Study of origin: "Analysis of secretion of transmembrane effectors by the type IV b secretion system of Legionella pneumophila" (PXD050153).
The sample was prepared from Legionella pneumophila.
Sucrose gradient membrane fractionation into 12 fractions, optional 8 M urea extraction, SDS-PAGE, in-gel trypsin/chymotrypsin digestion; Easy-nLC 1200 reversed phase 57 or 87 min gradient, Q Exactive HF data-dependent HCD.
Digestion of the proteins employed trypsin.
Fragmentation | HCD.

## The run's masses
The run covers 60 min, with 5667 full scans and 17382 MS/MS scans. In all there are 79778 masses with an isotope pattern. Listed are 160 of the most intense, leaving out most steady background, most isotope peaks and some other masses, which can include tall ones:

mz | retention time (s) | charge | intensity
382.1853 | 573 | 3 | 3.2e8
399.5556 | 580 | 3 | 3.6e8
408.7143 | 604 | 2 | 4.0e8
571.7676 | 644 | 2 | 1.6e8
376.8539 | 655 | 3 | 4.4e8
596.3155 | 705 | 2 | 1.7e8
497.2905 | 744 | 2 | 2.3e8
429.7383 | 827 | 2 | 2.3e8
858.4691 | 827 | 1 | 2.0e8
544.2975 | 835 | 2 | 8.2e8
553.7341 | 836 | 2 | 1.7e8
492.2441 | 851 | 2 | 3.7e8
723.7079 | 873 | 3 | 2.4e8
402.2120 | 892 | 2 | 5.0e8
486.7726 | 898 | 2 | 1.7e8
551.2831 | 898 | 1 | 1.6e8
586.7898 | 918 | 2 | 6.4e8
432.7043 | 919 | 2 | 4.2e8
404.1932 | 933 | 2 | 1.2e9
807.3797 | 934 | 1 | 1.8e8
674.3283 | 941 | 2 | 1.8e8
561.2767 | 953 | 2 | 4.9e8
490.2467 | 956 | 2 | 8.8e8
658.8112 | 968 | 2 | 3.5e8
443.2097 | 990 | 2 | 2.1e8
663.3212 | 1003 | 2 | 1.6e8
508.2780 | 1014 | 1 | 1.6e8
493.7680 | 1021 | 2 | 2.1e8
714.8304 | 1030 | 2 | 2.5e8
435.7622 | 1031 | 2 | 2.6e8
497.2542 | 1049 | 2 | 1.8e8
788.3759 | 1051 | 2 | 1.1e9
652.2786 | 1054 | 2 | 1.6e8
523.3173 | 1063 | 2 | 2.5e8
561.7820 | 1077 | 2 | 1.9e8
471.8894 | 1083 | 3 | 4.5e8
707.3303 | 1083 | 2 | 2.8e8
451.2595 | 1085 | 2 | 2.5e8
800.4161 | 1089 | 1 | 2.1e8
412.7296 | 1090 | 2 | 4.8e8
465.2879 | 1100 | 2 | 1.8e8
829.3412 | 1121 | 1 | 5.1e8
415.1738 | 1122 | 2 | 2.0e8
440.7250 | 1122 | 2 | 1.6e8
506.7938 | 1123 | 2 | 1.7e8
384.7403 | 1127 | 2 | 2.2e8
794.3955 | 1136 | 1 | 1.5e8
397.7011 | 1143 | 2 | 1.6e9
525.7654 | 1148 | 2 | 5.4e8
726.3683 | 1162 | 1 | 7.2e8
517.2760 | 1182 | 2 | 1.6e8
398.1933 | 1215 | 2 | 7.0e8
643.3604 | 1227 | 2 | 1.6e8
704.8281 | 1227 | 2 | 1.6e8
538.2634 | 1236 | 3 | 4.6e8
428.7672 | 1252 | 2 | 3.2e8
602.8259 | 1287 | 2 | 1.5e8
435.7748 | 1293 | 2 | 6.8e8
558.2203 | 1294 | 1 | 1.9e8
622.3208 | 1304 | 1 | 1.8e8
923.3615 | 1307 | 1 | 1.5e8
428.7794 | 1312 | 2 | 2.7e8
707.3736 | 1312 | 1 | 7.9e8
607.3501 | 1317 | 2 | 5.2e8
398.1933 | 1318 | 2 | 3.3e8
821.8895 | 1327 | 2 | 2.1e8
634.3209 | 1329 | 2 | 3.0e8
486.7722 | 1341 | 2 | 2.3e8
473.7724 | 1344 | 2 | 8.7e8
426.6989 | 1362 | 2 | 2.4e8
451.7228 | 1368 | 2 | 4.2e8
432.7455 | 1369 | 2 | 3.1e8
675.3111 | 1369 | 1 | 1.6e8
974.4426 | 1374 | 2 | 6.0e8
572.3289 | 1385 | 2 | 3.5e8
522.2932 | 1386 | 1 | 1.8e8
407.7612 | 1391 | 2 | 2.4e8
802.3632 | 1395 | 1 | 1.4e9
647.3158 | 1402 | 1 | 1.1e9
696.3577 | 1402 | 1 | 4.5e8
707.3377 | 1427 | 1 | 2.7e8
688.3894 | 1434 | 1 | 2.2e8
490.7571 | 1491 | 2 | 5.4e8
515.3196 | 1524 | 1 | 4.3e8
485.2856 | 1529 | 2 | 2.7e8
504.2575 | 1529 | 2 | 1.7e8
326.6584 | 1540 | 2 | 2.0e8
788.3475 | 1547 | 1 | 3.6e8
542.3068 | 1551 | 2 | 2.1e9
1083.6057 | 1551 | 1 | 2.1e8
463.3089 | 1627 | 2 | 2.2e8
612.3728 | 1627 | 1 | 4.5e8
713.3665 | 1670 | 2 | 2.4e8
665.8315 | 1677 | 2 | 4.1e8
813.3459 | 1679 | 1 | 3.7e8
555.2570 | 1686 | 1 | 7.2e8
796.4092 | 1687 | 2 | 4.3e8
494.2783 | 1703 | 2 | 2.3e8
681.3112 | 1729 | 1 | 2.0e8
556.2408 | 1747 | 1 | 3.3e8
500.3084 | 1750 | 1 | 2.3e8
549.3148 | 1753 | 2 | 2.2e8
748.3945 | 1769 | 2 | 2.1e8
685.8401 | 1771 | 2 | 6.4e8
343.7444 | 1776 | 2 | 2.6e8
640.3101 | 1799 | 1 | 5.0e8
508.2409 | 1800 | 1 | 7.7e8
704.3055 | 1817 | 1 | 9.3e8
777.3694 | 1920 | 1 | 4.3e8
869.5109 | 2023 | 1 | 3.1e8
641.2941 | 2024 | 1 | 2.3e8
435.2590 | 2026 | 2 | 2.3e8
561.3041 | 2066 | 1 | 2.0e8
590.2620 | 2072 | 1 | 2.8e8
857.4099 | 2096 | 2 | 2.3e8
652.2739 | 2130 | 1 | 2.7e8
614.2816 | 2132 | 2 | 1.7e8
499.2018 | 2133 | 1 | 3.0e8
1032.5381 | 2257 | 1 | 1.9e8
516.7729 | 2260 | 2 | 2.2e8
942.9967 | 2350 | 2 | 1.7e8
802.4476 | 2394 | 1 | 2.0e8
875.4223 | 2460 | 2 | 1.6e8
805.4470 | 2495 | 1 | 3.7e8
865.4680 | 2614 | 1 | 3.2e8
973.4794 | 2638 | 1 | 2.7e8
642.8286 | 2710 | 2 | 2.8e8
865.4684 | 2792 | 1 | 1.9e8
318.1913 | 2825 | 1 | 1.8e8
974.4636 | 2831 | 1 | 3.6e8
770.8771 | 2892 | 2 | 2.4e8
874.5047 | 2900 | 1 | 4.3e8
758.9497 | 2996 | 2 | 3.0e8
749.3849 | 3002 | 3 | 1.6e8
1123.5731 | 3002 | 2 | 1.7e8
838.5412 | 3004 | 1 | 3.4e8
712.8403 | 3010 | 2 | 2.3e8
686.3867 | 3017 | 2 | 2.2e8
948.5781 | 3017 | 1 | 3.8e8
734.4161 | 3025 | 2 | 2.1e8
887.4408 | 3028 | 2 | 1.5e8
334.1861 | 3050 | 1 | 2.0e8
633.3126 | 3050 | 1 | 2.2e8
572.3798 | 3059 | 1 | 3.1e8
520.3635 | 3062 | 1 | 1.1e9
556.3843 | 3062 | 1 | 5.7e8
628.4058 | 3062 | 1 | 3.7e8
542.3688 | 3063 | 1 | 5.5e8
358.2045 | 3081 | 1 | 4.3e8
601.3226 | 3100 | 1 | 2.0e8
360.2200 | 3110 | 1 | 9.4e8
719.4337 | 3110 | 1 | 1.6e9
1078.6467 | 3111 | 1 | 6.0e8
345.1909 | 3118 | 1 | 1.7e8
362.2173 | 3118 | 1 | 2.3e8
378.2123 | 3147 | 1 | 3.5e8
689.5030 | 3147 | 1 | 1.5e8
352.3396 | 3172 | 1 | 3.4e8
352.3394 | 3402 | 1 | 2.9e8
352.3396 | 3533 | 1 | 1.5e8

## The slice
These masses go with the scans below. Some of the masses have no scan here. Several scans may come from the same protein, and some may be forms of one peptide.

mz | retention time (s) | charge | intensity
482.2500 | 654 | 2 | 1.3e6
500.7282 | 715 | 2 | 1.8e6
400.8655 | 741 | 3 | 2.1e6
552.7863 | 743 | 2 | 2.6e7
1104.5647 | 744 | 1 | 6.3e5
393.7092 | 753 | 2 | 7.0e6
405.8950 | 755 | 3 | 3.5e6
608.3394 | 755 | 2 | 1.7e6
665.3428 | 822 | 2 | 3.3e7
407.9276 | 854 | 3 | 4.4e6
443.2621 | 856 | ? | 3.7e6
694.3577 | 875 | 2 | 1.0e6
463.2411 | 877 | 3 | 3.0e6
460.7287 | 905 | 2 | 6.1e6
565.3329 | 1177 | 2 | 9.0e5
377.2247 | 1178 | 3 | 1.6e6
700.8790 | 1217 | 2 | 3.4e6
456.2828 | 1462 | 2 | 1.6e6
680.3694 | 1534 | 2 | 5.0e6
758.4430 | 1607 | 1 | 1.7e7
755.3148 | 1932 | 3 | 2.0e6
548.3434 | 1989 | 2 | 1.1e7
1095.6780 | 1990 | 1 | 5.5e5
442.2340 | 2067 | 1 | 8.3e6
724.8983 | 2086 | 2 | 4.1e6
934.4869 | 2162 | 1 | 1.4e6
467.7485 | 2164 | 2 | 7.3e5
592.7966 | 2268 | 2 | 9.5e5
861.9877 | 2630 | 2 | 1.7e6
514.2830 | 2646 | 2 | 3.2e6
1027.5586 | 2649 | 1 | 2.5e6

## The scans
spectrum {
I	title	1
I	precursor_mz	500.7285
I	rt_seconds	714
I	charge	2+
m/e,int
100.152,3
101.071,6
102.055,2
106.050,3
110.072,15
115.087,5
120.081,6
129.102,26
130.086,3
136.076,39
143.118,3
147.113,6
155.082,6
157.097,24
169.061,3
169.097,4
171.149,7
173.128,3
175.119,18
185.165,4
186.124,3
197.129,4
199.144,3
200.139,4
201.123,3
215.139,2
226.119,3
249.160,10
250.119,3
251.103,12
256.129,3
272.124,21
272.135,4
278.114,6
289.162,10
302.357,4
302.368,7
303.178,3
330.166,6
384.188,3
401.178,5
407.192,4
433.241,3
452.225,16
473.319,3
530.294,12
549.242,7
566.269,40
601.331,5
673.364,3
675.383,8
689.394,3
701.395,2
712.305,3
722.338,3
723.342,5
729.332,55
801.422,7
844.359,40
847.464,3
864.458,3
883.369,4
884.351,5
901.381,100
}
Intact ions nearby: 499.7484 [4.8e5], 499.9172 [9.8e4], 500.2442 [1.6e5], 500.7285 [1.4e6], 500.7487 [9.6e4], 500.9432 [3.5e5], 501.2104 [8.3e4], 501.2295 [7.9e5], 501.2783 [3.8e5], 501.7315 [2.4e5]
Assignments:
129.102,a2
136.076,imm(Y)
157.097,b2
175.119,y1
250.119,int. YN-CO
272.124,b3
272.135,y2-NH3
278.114,int. YN
289.162,y2
452.225,y3
549.242,y4-NH3
566.269,y4
729.332,y5
844.359,y6
883.369,y7-H2O
884.351,y7-NH3
901.381,y7
Ranking:
#1 VGDYNYNR 0.99
Protein: Efflux transporter outer membrane subunit (lprN, Q8RNR2)

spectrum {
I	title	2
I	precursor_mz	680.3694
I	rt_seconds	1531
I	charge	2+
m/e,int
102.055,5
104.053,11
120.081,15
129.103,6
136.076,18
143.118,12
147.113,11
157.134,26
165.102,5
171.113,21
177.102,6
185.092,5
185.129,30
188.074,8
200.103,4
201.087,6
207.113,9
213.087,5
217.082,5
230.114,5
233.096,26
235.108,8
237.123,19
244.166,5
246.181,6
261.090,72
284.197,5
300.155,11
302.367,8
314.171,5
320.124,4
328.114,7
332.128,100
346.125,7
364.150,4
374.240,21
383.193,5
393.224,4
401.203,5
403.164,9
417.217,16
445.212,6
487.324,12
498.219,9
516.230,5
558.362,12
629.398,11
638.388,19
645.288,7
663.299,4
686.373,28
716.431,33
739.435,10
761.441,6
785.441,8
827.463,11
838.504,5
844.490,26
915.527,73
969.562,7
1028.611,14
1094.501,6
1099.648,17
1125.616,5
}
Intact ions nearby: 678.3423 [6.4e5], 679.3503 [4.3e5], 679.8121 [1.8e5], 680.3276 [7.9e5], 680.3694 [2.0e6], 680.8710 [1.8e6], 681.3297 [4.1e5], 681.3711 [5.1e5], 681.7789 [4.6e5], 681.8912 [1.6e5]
Assignments:
102.055,imm(E)
104.053,imm(M)
129.103,y1-H2O
143.118,int. IG-CO
147.113,y1
157.134,int. AI-CO
171.113,int. IG
185.129,int. AI
200.103,int. AQ
201.087,int. EA
230.114,int. SAA
233.096,a2
246.181,y2
261.090,b2
314.171,int. EAI
332.128,b3
374.240,y4
417.217,a4
445.212,b4
487.324,y5
558.362,y6
629.398,y7
716.431,y8
827.463,y9-NH3
844.490,y9
915.527,y10
1028.611,y11
1099.648,y12
Ranking:
#1 MEAIAQSAAIGAVK 0.99
Protein: Efflux transporter outer membrane subunit (lprN, Q8RNR2)

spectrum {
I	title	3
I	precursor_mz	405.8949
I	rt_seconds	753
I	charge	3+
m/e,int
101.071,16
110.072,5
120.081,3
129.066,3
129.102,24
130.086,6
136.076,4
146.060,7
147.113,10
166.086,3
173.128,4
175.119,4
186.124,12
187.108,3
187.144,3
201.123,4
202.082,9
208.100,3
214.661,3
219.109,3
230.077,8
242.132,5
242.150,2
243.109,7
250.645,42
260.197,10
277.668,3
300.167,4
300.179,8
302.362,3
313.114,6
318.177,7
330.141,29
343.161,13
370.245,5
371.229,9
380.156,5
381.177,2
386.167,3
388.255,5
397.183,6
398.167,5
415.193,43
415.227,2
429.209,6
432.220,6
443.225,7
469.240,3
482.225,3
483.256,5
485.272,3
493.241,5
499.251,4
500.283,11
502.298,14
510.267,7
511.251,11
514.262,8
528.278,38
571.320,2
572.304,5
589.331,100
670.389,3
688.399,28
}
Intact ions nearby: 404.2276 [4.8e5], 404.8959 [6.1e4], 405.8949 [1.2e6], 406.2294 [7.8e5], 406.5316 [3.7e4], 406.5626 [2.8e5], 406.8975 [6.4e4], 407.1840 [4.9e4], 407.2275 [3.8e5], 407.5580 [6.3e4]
Assignments:
101.071,imm(Q)
129.102,y1-H2O
130.086,y1-NH3
147.113,y1
186.124,b2
187.108,int. VS
202.082,int. SN
208.100,b4 2+
230.077,int. ND
242.150,int. QI
243.109,int. NQ
260.197,y2
300.167,b3
330.141,int. SNQ
343.161,int. NDI
370.245,y3-H2O
371.229,y3-NH3
388.255,y3
397.183,b4-H2O
398.167,b4-NH3
415.193,b4
429.209,int. VSNQ
443.225,int. SNQI
485.272,y4-NH3
500.283,a5
502.298,y4
510.267,b5-H2O
511.251,b5-NH3
528.278,b5
571.320,y5-H2O
572.304,y5-NH3
589.331,y5
670.389,y6-H2O
688.399,y6
Ranking:
#1 GKNDIVSNQIK 0.99
Protein: Efflux transporter outer membrane subunit (lprN, Q8RNR2)

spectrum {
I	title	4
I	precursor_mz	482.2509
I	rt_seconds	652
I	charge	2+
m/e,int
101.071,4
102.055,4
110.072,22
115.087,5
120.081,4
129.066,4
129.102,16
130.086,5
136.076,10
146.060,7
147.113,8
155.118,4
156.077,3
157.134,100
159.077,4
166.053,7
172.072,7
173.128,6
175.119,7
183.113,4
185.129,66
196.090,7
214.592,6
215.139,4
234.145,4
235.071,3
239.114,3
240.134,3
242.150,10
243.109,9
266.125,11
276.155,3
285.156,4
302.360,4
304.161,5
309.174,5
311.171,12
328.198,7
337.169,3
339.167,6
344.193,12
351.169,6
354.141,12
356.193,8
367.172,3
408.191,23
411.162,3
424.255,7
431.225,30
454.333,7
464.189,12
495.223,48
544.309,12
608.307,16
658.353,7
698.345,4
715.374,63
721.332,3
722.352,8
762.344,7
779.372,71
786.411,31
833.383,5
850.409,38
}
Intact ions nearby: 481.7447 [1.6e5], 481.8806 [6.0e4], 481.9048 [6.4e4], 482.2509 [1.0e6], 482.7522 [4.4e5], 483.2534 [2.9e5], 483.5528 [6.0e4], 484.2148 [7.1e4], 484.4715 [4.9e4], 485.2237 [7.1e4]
Assignments:
101.071,int. AG-CO
129.066,int. AG
129.102,y1-H2O
130.086,y1-NH3
147.113,y1
157.134,a2
172.072,int. GN
185.129,b2
242.150,b3
243.109,int. AGN
285.156,int. GNL
328.198,a4
339.167,b4-NH3
344.193,y4-CH4SO
351.169,y3
356.193,b4
408.191,y4
431.225,y5-CH4SO
495.223,y5
544.309,y6-CH4SO
608.307,y6
658.353,y7-CH4SO
715.374,y8-CH4SO
722.352,y7
762.344,y8-NH3
779.372,y8
786.411,y9-CH4SO
833.383,y9-NH3
850.409,y9
Ranking:
#1 LAGNLSGGM[Oxidation]K 0.99
Protein: ABC transporter ElsE (lpg0659, Q5ZXS2)

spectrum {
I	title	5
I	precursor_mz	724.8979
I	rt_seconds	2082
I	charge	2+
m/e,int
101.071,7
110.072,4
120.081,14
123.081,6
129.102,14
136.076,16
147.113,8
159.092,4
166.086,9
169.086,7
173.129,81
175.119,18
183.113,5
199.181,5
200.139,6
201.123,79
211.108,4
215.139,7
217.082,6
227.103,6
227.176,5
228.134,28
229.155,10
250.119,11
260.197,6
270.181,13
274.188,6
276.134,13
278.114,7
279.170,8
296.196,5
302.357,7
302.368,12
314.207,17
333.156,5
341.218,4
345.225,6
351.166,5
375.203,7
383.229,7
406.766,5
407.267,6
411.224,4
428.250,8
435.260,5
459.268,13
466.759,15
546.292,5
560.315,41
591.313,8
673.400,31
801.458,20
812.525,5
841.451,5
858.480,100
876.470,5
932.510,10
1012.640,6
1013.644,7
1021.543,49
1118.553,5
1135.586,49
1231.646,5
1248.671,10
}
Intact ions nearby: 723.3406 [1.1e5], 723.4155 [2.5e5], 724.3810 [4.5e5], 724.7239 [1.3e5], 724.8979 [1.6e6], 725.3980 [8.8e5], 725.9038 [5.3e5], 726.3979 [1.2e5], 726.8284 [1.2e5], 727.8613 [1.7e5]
Assignments:
101.071,imm(Q)
136.076,imm(Y)
173.129,a2
175.119,y1
183.113,b2-H2O
199.181,int. LL-CO
200.139,int. LN-CO
201.123,b2
215.139,int. IT
227.176,int. LL
228.134,int. LN
250.119,int. NY-CO
274.188,y2
278.114,int. NY
296.196,b3-H2O
314.207,b3
341.218,int. LLN
345.225,y3
411.224,b4-NH3
428.250,b4
459.268,y4
560.315,y5
591.313,b5
673.400,y6
801.458,y7
841.451,y8-NH3
858.480,y8
1021.543,y9
1118.553,y10-NH3
1135.586,y10
1231.646,y11-NH3
1248.671,y11
Ranking:
#1 SLLNYGQITNAVR 0.99
Protein: Efflux transporter outer membrane subunit (lprN, Q8RNR2)

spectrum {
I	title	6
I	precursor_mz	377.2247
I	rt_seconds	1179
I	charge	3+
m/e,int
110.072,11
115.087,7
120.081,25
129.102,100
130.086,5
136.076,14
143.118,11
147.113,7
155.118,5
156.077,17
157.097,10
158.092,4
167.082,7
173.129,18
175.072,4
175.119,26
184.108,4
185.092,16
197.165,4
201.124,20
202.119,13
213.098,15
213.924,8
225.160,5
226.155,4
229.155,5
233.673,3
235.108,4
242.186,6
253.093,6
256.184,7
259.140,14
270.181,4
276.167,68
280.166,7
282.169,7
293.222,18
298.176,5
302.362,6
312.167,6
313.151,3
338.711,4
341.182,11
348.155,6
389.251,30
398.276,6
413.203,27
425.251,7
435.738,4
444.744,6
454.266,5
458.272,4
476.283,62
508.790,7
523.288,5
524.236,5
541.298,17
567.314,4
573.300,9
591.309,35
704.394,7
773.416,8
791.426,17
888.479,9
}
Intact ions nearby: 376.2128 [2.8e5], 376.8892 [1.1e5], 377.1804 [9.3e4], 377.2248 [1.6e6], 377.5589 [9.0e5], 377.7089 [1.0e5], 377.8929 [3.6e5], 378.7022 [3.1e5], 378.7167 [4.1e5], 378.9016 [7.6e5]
Assignments:
158.092,y1-NH3
175.119,y1
225.160,b2-NH3
242.186,b2
259.140,y2-NH3
270.181,b5 2+
276.167,y2
280.166,int. PSL-H2O
298.176,int. PSL
389.251,y3
413.203,int. PSLD
435.738,y8-H2O 2+
444.744,y8 2+
458.272,y4-H2O
476.283,y4
508.790,y9 2+
573.300,y5-H2O
591.309,y5
704.394,y6
773.416,y7-H2O
791.426,y7
888.479,y8
Ranking:
#1 IKPSLDSITR 0.99
Protein: ABC transporter ElsE (lpg0659, Q5ZXS2)

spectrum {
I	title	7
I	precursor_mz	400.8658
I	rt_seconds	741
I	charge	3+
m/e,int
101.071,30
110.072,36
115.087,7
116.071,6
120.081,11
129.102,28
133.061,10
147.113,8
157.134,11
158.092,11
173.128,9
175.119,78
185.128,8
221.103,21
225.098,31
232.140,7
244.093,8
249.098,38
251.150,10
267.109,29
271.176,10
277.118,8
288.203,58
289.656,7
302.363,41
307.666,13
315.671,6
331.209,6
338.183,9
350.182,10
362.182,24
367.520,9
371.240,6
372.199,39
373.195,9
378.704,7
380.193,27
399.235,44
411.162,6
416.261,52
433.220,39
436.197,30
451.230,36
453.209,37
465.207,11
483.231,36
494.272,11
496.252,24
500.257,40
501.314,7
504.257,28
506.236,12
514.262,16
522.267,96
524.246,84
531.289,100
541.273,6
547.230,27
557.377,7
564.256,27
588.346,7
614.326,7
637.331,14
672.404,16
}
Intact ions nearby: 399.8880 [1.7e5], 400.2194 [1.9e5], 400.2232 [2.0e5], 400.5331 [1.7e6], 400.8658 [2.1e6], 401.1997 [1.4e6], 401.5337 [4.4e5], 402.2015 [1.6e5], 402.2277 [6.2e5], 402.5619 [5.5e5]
Assignments:
101.071,imm(Q)
110.072,imm(H)
158.092,y1-NH3
175.119,y1
225.098,b2
338.183,b3
372.199,y3-CH4SO
436.197,y3
453.209,b4
496.252,a5
500.257,y4-CH4SO
506.236,b5-H2O
524.246,b5
547.230,y4-NH3
564.256,y4
637.331,b6
Ranking:
#1 SHLDALQNM[Oxidation]R 0.98
Protein: ABC transporter ElsE (lpg0659, Q5ZXS2)
Probably mixed in: EHLAAM[Oxidation]DQLR [z=3] - b2 267.109, y2 288.203, b3 380.193, y3 416.261, b4 451.230, b5 522.267, y4 531.289

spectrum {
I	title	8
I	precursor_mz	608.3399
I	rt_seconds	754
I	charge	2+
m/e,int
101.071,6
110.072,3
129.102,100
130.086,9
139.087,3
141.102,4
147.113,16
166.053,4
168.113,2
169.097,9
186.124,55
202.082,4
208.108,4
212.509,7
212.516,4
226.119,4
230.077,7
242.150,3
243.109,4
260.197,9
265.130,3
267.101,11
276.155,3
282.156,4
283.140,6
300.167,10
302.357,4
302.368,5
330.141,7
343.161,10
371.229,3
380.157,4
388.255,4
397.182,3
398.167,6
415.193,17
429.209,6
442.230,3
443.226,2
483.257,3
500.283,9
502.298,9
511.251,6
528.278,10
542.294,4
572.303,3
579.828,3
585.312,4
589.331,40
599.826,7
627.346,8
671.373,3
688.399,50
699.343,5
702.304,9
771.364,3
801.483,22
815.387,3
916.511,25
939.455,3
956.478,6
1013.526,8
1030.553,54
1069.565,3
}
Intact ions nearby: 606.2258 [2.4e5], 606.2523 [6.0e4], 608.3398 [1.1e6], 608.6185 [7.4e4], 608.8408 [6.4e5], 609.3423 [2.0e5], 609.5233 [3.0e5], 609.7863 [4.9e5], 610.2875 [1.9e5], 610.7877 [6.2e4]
Same neutral mass as scan 3, in a different charge state and at about the same time. Shared peaks include scan 3's b4, b5, y1, y2, y3, y4, y5 and y6.
Assignments:
101.071,imm(Q)
129.102,y1-H2O
130.086,y1-NH3
147.113,y1
168.113,b2-H2O
169.097,b2-NH3
186.124,b2
202.082,int. SN
230.077,int. ND
242.150,int. QI
243.109,int. NQ
260.197,y2
282.156,b3-H2O
283.140,b3-NH3
300.167,b3
330.141,int. SNQ
343.161,int. NDI
371.229,y3-NH3
388.255,y3
397.182,b4-H2O
398.167,b4-NH3
415.193,b4
429.209,int. VSNQ
442.230,int. NDIV
443.226,int. SNQI
500.283,a5
502.298,y4
511.251,b5-NH3
528.278,b5
572.303,y5-NH3
579.828,y10 2+
589.331,y5
599.826,p-NH3 2+
627.346,b6
671.373,y6-NH3
688.399,y6
801.483,y7
916.511,y8
939.455,b9-NH3
956.478,b9
1013.526,y9-NH3
1030.553,y9
1069.565,b10
Ranking:
#1 GKNDIVSNQIK 0.99
Protein: Efflux transporter outer membrane subunit (lprN, Q8RNR2)

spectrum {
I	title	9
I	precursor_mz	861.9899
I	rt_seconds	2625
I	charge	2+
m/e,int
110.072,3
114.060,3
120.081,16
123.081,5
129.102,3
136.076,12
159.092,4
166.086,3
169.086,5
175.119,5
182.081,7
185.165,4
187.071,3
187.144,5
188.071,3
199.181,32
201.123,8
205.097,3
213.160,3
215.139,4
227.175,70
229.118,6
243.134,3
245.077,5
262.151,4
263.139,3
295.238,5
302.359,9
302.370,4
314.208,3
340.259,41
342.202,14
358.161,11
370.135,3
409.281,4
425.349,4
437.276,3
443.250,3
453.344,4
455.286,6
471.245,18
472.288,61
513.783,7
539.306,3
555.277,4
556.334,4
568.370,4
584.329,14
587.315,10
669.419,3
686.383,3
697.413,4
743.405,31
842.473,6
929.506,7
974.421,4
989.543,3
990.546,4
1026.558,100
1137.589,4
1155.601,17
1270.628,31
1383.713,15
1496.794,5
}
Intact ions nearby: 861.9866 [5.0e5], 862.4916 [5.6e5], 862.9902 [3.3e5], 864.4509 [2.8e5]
Assignments:
175.119,y1
199.181,a2
201.123,int. IS
227.175,b2
229.118,int. LD
245.077,int. DE
262.151,y2
340.259,b3
342.202,int. LLD
358.161,int. LDE
425.349,a4
453.344,b4
455.286,int. LLLD
471.245,int. LLDE
472.288,y4
513.783,y10 2+
555.277,int. PSVGVD
568.370,b5
587.315,y5
669.419,a6
686.383,y6
697.413,b6
743.405,y7
842.473,y8
929.506,y9
1026.558,y10
1137.589,y11-H2O
1155.601,y11
1270.628,y12
1383.713,y13
1496.794,y14
Ranking:
#1 LLLLDEPSVGVDPISR 0.99
Protein: ABC transporter ElsE (lpg0659, Q5ZXS2)

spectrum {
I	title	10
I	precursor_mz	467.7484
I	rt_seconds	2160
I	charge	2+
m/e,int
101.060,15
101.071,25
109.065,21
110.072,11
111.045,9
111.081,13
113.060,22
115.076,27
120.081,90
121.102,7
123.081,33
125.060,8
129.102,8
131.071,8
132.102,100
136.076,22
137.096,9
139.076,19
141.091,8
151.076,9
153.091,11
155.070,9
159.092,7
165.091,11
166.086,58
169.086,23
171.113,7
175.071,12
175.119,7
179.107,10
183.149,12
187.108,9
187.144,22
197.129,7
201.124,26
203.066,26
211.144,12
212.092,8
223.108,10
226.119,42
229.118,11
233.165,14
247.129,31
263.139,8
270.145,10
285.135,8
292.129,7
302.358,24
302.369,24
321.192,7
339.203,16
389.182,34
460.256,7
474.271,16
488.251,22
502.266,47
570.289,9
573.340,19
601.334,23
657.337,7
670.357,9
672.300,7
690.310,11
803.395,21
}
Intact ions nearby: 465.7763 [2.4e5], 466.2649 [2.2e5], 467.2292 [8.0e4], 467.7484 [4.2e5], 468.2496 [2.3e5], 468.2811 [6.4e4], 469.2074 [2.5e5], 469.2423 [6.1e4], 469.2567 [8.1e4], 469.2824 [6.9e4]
Assignments:
101.071,imm(Q)
132.102,y1
136.076,imm(Y)
183.149,a2
211.144,b2
229.118,y2-H2O
247.129,y2
321.192,b3-H2O
339.203,b3
389.182,int. PQY
474.271,a4
488.251,int. PQYV
502.266,b4
573.340,a5
601.334,b5
670.357,b6-H2O
690.310,int. PQYVSD
803.395,b7
Ranking:
#1 LPQYVSDL 0.99
Protein: Efflux transporter outer membrane subunit (lprN, Q8RNR2)

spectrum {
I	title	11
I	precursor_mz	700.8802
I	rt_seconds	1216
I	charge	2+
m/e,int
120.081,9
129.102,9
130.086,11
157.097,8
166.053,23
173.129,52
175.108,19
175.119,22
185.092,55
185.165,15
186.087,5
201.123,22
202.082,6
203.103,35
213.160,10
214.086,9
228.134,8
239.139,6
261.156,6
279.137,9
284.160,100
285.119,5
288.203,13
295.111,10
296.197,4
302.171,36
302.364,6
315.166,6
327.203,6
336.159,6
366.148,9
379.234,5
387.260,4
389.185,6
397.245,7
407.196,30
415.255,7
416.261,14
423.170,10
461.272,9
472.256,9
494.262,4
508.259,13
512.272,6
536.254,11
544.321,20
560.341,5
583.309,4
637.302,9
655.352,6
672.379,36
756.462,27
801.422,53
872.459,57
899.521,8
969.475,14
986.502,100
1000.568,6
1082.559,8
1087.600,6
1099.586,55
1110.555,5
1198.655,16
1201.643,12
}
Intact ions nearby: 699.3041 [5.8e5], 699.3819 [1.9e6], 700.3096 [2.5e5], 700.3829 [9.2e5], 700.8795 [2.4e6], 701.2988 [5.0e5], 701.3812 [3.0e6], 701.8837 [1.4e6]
Assignments:
173.129,int. TV-CO
175.108,a2
175.119,y1
185.092,b2-H2O
185.165,int. VL-CO
186.087,int. NA
201.123,int. TV
203.103,b2
213.160,int. VL
228.134,int. LN
284.160,b3-H2O
288.203,y2
302.171,b3
327.203,int. VLN
387.260,a4
397.245,b4-H2O
415.255,b4
416.261,y3
512.272,b5-NH3
544.321,y4
583.309,b6-NH3
655.352,y5-NH3
672.379,y5
801.422,y6
872.459,y7
969.475,y8-NH3
986.502,y8
1082.559,y9-NH3
1099.586,y9
1198.655,y10
Ranking:
#1 TTVLNAEQQQLR 0.99
Protein: Efflux transporter outer membrane subunit (lprN, Q8RNR2)

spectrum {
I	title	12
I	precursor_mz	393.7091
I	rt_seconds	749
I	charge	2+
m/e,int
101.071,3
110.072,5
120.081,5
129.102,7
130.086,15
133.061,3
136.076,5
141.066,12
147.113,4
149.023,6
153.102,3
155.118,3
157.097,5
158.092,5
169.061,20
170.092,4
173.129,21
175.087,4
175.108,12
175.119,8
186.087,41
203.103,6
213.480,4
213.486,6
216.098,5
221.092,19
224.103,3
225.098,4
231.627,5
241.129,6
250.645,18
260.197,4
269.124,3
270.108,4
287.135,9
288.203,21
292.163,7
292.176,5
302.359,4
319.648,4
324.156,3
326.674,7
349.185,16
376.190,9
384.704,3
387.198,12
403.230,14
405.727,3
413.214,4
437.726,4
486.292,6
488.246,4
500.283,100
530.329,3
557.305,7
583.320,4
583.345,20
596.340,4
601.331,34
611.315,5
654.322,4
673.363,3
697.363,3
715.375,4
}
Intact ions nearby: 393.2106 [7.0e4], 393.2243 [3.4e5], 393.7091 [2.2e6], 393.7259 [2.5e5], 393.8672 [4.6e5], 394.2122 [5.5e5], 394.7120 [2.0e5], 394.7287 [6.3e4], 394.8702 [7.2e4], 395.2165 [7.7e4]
Assignments:
158.092,a2
169.061,b2-NH3
175.119,y1
186.087,b2
250.645,y4 2+
269.124,b3-H2O
270.108,b3-NH3
287.135,b3
288.203,y2
292.163,y5-H2O 2+
384.704,p-H2O 2+
403.230,y3
500.283,y4
583.320,y5-H2O
601.331,y5
Ranking:
#1 NATPDIR 0.95
Protein: AAA domain-containing protein (O6C86_11560, A0AAP3HF41)

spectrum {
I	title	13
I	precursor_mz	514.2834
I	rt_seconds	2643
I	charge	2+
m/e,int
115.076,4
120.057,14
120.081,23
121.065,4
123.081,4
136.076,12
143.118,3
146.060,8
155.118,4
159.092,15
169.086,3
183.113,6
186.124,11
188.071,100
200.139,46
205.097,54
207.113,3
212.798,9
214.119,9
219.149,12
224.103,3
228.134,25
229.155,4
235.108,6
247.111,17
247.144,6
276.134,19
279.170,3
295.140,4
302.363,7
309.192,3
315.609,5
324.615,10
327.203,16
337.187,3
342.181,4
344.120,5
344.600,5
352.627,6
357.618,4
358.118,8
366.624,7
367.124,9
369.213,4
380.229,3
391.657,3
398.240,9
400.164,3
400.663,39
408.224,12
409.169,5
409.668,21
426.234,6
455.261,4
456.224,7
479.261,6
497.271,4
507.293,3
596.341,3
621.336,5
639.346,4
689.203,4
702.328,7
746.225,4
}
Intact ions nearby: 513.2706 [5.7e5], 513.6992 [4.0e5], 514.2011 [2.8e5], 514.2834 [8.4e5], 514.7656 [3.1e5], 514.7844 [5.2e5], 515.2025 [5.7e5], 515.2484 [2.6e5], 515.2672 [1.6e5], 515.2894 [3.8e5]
Assignments:
159.092,imm(W)
200.139,a2
205.097,y1
228.134,b2
276.134,y2
309.192,b3-H2O
327.203,b3
369.213,int. PSLA
380.229,b4-H2O
398.240,b4
455.261,b5
621.336,b7-H2O
639.346,b7
Ranking:
#1 NIVAGPSLAW 0.99
Protein: Efflux transporter outer membrane subunit (lprN, Q8RNR2)

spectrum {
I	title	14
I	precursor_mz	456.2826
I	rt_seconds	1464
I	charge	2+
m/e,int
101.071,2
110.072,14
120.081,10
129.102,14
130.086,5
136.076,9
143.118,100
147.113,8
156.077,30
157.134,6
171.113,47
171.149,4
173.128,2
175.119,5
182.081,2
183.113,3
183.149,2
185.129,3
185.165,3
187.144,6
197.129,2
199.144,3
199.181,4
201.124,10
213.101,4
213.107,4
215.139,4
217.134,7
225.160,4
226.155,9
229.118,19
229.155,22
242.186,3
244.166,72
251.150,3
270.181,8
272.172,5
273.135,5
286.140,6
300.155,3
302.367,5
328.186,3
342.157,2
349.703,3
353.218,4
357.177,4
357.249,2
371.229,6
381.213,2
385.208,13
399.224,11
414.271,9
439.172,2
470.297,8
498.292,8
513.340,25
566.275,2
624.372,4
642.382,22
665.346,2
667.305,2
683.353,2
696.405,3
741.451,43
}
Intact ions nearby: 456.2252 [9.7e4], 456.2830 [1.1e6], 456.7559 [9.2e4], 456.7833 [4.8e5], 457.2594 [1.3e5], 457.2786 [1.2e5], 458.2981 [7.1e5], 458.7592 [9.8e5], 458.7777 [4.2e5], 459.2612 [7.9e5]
Assignments:
129.102,y1-H2O
130.086,y1-NH3
143.118,a2
147.113,y1
171.113,b2
171.149,int. VV-CO
199.144,int. VV
201.124,int. VE-CO
226.155,y2-H2O
229.118,int. VE
242.186,a3
244.166,y2
270.181,b3
286.140,int. EVG
328.186,int. VVE
357.249,y3
371.229,y7 2+
381.213,b4-H2O
385.208,int. VEVG
399.224,b4
414.271,y4
470.297,a5
498.292,b5
513.340,y5
624.372,y6-H2O
642.382,y6
741.451,y7
Ranking:
#1 AVVEVGIPK 0.99
Protein: Efflux transporter outer membrane subunit (lprN, Q8RNR2)

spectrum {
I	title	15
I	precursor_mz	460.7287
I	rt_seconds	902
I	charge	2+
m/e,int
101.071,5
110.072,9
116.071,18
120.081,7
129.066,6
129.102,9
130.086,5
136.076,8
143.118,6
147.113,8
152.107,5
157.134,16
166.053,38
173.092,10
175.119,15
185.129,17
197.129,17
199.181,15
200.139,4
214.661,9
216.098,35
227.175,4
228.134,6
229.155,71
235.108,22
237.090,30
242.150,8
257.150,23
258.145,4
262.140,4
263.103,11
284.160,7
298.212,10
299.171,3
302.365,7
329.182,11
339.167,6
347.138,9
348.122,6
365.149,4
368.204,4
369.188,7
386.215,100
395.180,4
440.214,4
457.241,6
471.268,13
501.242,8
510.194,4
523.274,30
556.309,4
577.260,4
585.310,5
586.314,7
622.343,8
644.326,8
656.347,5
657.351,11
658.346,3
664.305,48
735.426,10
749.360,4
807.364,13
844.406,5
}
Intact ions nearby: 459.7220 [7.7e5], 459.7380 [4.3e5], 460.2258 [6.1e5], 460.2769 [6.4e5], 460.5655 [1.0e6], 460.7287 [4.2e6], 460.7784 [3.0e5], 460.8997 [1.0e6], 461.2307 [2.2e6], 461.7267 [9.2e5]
Assignments:
101.071,imm(Q)
166.053,y1
173.092,y2-CH4SO
216.098,b2
237.090,y2
329.182,b3
347.138,y3-H2O
348.122,y3-NH3
365.149,y3
440.214,b4-NH3
457.241,b4
556.309,b5
Ranking:
#1 TNIQVQAM[Oxidation] 0.99
Protein: Efflux transporter outer membrane subunit (lprN, Q8RNR2)

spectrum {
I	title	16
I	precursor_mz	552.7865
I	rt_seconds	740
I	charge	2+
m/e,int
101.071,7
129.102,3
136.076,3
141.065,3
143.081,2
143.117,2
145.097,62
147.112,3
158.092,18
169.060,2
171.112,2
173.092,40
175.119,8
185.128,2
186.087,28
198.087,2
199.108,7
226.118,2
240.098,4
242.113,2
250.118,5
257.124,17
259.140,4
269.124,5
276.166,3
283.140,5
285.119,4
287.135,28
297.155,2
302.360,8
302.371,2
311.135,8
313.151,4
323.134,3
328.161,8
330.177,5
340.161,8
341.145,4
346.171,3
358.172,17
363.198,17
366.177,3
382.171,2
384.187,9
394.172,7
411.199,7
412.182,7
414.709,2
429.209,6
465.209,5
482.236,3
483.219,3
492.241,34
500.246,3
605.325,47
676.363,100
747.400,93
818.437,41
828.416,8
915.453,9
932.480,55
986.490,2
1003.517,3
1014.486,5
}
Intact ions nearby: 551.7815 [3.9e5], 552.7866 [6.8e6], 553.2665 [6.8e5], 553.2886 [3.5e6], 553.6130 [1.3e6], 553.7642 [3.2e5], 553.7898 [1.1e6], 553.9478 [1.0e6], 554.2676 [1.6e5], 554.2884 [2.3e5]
Assignments:
143.081,int. AA
145.097,a2
158.092,y1-NH3
173.092,b2
175.119,y1
185.128,int. AI
186.087,int. AN
257.124,int. ANA
259.140,a3
269.124,b3-H2O
276.166,y2
287.135,b3
328.161,int. ANAA
330.177,a4
340.161,b4-H2O
341.145,b4-NH3
346.171,y3-NH3
358.172,b4
363.198,y3
411.199,b5-H2O
412.182,b5-NH3
429.209,b5
482.236,b6-H2O
483.219,b6-NH3
492.241,y4
500.246,b6
605.325,y5
676.363,y6
747.400,y7
818.437,y8
915.453,y9-NH3
932.480,y9
986.490,y10-NH3
1003.517,y10
Ranking:
#1 TANAAAIESTR 0.99
Protein: Efflux transporter outer membrane subunit (lprN, Q8RNR2)

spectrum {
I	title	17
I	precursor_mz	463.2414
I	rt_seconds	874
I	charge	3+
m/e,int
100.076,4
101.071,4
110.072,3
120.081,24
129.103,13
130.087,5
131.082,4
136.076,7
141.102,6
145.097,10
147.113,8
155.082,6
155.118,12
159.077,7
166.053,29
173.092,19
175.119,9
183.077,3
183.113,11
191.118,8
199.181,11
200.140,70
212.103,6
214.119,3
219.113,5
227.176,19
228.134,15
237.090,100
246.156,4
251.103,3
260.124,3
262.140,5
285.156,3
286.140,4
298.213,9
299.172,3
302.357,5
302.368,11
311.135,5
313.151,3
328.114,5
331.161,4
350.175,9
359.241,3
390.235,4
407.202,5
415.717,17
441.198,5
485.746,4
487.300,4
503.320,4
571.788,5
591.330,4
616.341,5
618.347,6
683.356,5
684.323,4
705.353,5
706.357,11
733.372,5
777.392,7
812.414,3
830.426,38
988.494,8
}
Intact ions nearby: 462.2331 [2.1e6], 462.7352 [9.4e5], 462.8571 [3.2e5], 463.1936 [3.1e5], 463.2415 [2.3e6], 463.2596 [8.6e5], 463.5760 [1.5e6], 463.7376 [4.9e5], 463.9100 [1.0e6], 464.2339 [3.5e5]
Assignments:
129.103,y1-H2O
130.087,y1-NH3
147.113,y1
200.140,a2
228.134,b2
260.124,int. TGT
262.140,y2
299.172,b3
328.114,int. PDD
331.161,int. ATGT
390.235,y3
407.202,y7-NH3 2+
415.717,y7 2+
441.198,int. PDDL
485.746,y9-H2O 2+
503.320,y4
571.788,y11-H2O 2+
618.347,y5
684.323,int. PDDLKD
733.372,y6
812.414,y7-H2O
830.426,y7
988.494,y9
Ranking:
#1 NIATGTPDDLKDK 0.99
Protein: ABC transporter ElsE (lpg0659, Q5ZXS2)

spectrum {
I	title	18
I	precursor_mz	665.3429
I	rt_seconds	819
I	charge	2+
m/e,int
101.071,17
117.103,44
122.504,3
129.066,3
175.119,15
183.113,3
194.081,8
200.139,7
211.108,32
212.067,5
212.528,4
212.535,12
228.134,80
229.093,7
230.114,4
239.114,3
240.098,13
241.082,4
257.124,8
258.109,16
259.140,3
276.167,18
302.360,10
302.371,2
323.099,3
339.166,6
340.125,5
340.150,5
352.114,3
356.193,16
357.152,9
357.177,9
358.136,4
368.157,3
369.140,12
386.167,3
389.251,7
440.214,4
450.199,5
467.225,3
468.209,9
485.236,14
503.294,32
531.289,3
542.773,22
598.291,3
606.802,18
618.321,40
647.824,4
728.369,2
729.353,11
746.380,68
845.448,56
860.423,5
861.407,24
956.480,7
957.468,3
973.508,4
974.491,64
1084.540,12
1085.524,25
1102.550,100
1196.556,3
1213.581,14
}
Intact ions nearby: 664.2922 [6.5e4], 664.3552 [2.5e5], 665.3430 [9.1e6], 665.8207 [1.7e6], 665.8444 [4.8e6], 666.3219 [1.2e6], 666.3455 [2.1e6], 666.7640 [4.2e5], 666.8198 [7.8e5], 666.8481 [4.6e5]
Assignments:
101.071,imm(Q)
175.119,y1
200.139,a2
211.108,b2-NH3
228.134,b2
230.114,int. QE-CO
240.098,int. QE-H2O
257.124,int. QQ
258.109,int. QE
259.140,y2-NH3
276.167,y2
339.166,b3-NH3
356.193,b3
357.177,int. QEV
358.136,int. QDN
368.157,int. QQE-H2O
386.167,int. QQE
389.251,y3
467.225,b4-H2O
468.209,b4-NH3
485.236,b4
503.294,y4
542.773,y9-H2O 2+
606.802,y10-H2O 2+
618.321,y5
728.369,y6-H2O
729.353,y6-NH3
746.380,y6
845.448,y7
956.480,y8-H2O
957.468,y8-NH3
974.491,y8
1084.540,y9-H2O
1085.524,y9-NH3
1102.550,y9
1213.581,y10-NH3
Ranking:
#1 VQQEVQDNITR 0.99
Protein: Efflux transporter outer membrane subunit (lprN, Q8RNR2)

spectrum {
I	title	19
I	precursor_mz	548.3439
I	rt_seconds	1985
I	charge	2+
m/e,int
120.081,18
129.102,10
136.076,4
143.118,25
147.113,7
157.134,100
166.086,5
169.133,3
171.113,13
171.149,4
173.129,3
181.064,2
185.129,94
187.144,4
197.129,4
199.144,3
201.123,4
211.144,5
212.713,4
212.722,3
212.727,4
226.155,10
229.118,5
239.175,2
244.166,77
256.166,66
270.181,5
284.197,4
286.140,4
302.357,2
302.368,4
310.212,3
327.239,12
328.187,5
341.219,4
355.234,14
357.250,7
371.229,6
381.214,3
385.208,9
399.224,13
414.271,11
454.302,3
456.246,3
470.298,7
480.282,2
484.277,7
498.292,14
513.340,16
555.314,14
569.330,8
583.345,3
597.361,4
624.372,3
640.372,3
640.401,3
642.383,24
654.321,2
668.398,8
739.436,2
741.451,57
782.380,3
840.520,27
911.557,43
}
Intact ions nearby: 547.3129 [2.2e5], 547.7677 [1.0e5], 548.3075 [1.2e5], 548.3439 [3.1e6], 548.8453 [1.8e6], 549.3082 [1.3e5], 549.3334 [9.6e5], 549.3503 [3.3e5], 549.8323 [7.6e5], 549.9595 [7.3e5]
Against scan 14, the neutral mass is about 184.12 Da heavier. Shared peaks include that scan's y1, y2, y3, y4, y5, y6, y7 and y7 2+. Moved by the same mass: that scan's b2 to 355.234 (b4 here), b3 to 454.302 (b5 here), b4 to 583.345 (b6 here).
Assignments:
129.102,y1-H2O
143.118,int. AV-CO
147.113,y1
157.134,a2
171.113,int. AV
171.149,int. VV-CO
185.129,b2
199.144,int. VV
201.123,int. VE-CO
211.144,int. IP
226.155,y2-H2O
229.118,int. VE
244.166,y2
256.166,b3
270.181,int. AVV
284.197,int. LAV
286.140,int. EVG
327.239,a4
328.187,int. VVE
355.234,b4
357.250,y3
371.229,y7 2+
385.208,int. VEVG
399.224,int. AVVE
414.271,y4
454.302,b5
513.340,y5
583.345,b6
624.372,y6-H2O
642.383,y6
739.436,b8
741.451,y7
840.520,y8
911.557,y9
Ranking:
#1 ALAVVEVGIPK 0.99
Protein: Efflux transporter outer membrane subunit (lprN, Q8RNR2)

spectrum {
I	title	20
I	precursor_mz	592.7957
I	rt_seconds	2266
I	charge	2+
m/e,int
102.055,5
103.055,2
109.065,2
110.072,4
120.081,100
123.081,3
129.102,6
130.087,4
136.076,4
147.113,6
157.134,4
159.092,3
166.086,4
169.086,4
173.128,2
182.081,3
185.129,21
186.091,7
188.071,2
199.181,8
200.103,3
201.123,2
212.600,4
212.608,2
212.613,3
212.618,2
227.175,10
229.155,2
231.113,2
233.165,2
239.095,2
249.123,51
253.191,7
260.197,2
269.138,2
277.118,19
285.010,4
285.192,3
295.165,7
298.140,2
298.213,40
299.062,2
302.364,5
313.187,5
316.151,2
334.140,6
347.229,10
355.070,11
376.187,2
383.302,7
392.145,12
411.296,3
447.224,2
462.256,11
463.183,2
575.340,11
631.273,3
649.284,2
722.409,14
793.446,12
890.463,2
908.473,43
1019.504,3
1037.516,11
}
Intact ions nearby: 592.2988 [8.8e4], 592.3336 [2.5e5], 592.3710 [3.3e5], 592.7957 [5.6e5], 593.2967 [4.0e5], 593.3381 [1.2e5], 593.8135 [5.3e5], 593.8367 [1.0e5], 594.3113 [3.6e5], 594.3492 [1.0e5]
Assignments:
102.055,imm(E)
120.081,imm(F)
129.102,y1-H2O
130.087,y1-NH3
147.113,y1
173.128,int. SL-CO
201.123,int. SL
249.123,a2
260.197,y2
277.118,b2
298.140,int. IDS-H2O
316.151,int. IDS
334.140,int. DAF
347.229,y3
376.187,int. FID
392.145,b3
447.224,int. DAFI
462.256,y4
463.183,b4
575.340,y5
722.409,y6
793.446,y7
890.463,y8-H2O
908.473,y8
1019.504,y9-H2O
1037.516,y9
Ranking:
#1 FEDAFIDSLK 0.99
Protein: ABC transporter ElsE (lpg0659, Q5ZXS2)

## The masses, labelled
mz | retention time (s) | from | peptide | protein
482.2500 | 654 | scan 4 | LAGNLSGGM[Oxidation]K | ABC transporter ElsE (Q5ZXS2)
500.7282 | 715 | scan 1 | VGDYNYNR | lprN
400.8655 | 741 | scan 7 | SHLDALQNM[Oxidation]R | ABC transporter ElsE (Q5ZXS2)
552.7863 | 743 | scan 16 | TANAAAIESTR | lprN
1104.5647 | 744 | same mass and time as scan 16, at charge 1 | TANAAAIESTR | lprN
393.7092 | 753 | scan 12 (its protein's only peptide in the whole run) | NATPDIR | AAA domain-containing protein (A0AAP3HF41) (rests on one peptide)
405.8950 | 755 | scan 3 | GKNDIVSNQIK | lprN
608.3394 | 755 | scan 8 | GKNDIVSNQIK | lprN
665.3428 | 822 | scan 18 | VQQEVQDNITR | lprN
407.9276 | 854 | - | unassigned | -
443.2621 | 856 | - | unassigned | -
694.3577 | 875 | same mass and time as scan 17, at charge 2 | NIATGTPDDLKDK | ABC transporter ElsE (Q5ZXS2)
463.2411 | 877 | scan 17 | NIATGTPDDLKDK | ABC transporter ElsE (Q5ZXS2)
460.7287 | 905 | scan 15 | TNIQVQAM[Oxidation] | lprN
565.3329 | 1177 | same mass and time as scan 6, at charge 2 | IKPSLDSITR | ABC transporter ElsE (Q5ZXS2)
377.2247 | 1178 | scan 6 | IKPSLDSITR | ABC transporter ElsE (Q5ZXS2)
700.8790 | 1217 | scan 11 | TTVLNAEQQQLR | lprN
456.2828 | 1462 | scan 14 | AVVEVGIPK | lprN
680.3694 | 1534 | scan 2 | MEAIAQSAAIGAVK | lprN
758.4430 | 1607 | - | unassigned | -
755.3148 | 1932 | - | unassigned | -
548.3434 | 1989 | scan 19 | ALAVVEVGIPK | lprN
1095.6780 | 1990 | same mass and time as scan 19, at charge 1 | ALAVVEVGIPK | lprN
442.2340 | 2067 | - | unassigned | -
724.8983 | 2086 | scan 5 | SLLNYGQITNAVR | lprN
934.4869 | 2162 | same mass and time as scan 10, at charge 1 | LPQYVSDL | lprN
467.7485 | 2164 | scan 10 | LPQYVSDL | lprN
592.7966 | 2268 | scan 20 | FEDAFIDSLK | ABC transporter ElsE (Q5ZXS2)
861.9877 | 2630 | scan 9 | LLLLDEPSVGVDPISR | ABC transporter ElsE (Q5ZXS2)
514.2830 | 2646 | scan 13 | NIVAGPSLAW | lprN
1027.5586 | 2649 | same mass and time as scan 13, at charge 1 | NIVAGPSLAW | lprN

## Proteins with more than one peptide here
- Scans 1, 2, 3, 5, 8, 10, 11, 13, 14, 15, 16, 18 and 19: 12 peptides of Efflux transporter outer membrane subunit (lprN, Q8RNR2). These scans cover residues 105-112, 193-200, 233-240, 271-281, 295-308, 343-365, 385-395, 408-418, 432-443 and 474-484 of its 520 residues.
- Scans 4, 6, 7, 9, 17 and 20: 6 peptides of ABC transporter ElsE (lpg0659, Q5ZXS2). These scans cover residues 137-146, 161-176, 277-286, 299-308, 417-426 and 539-551 of its 580 residues.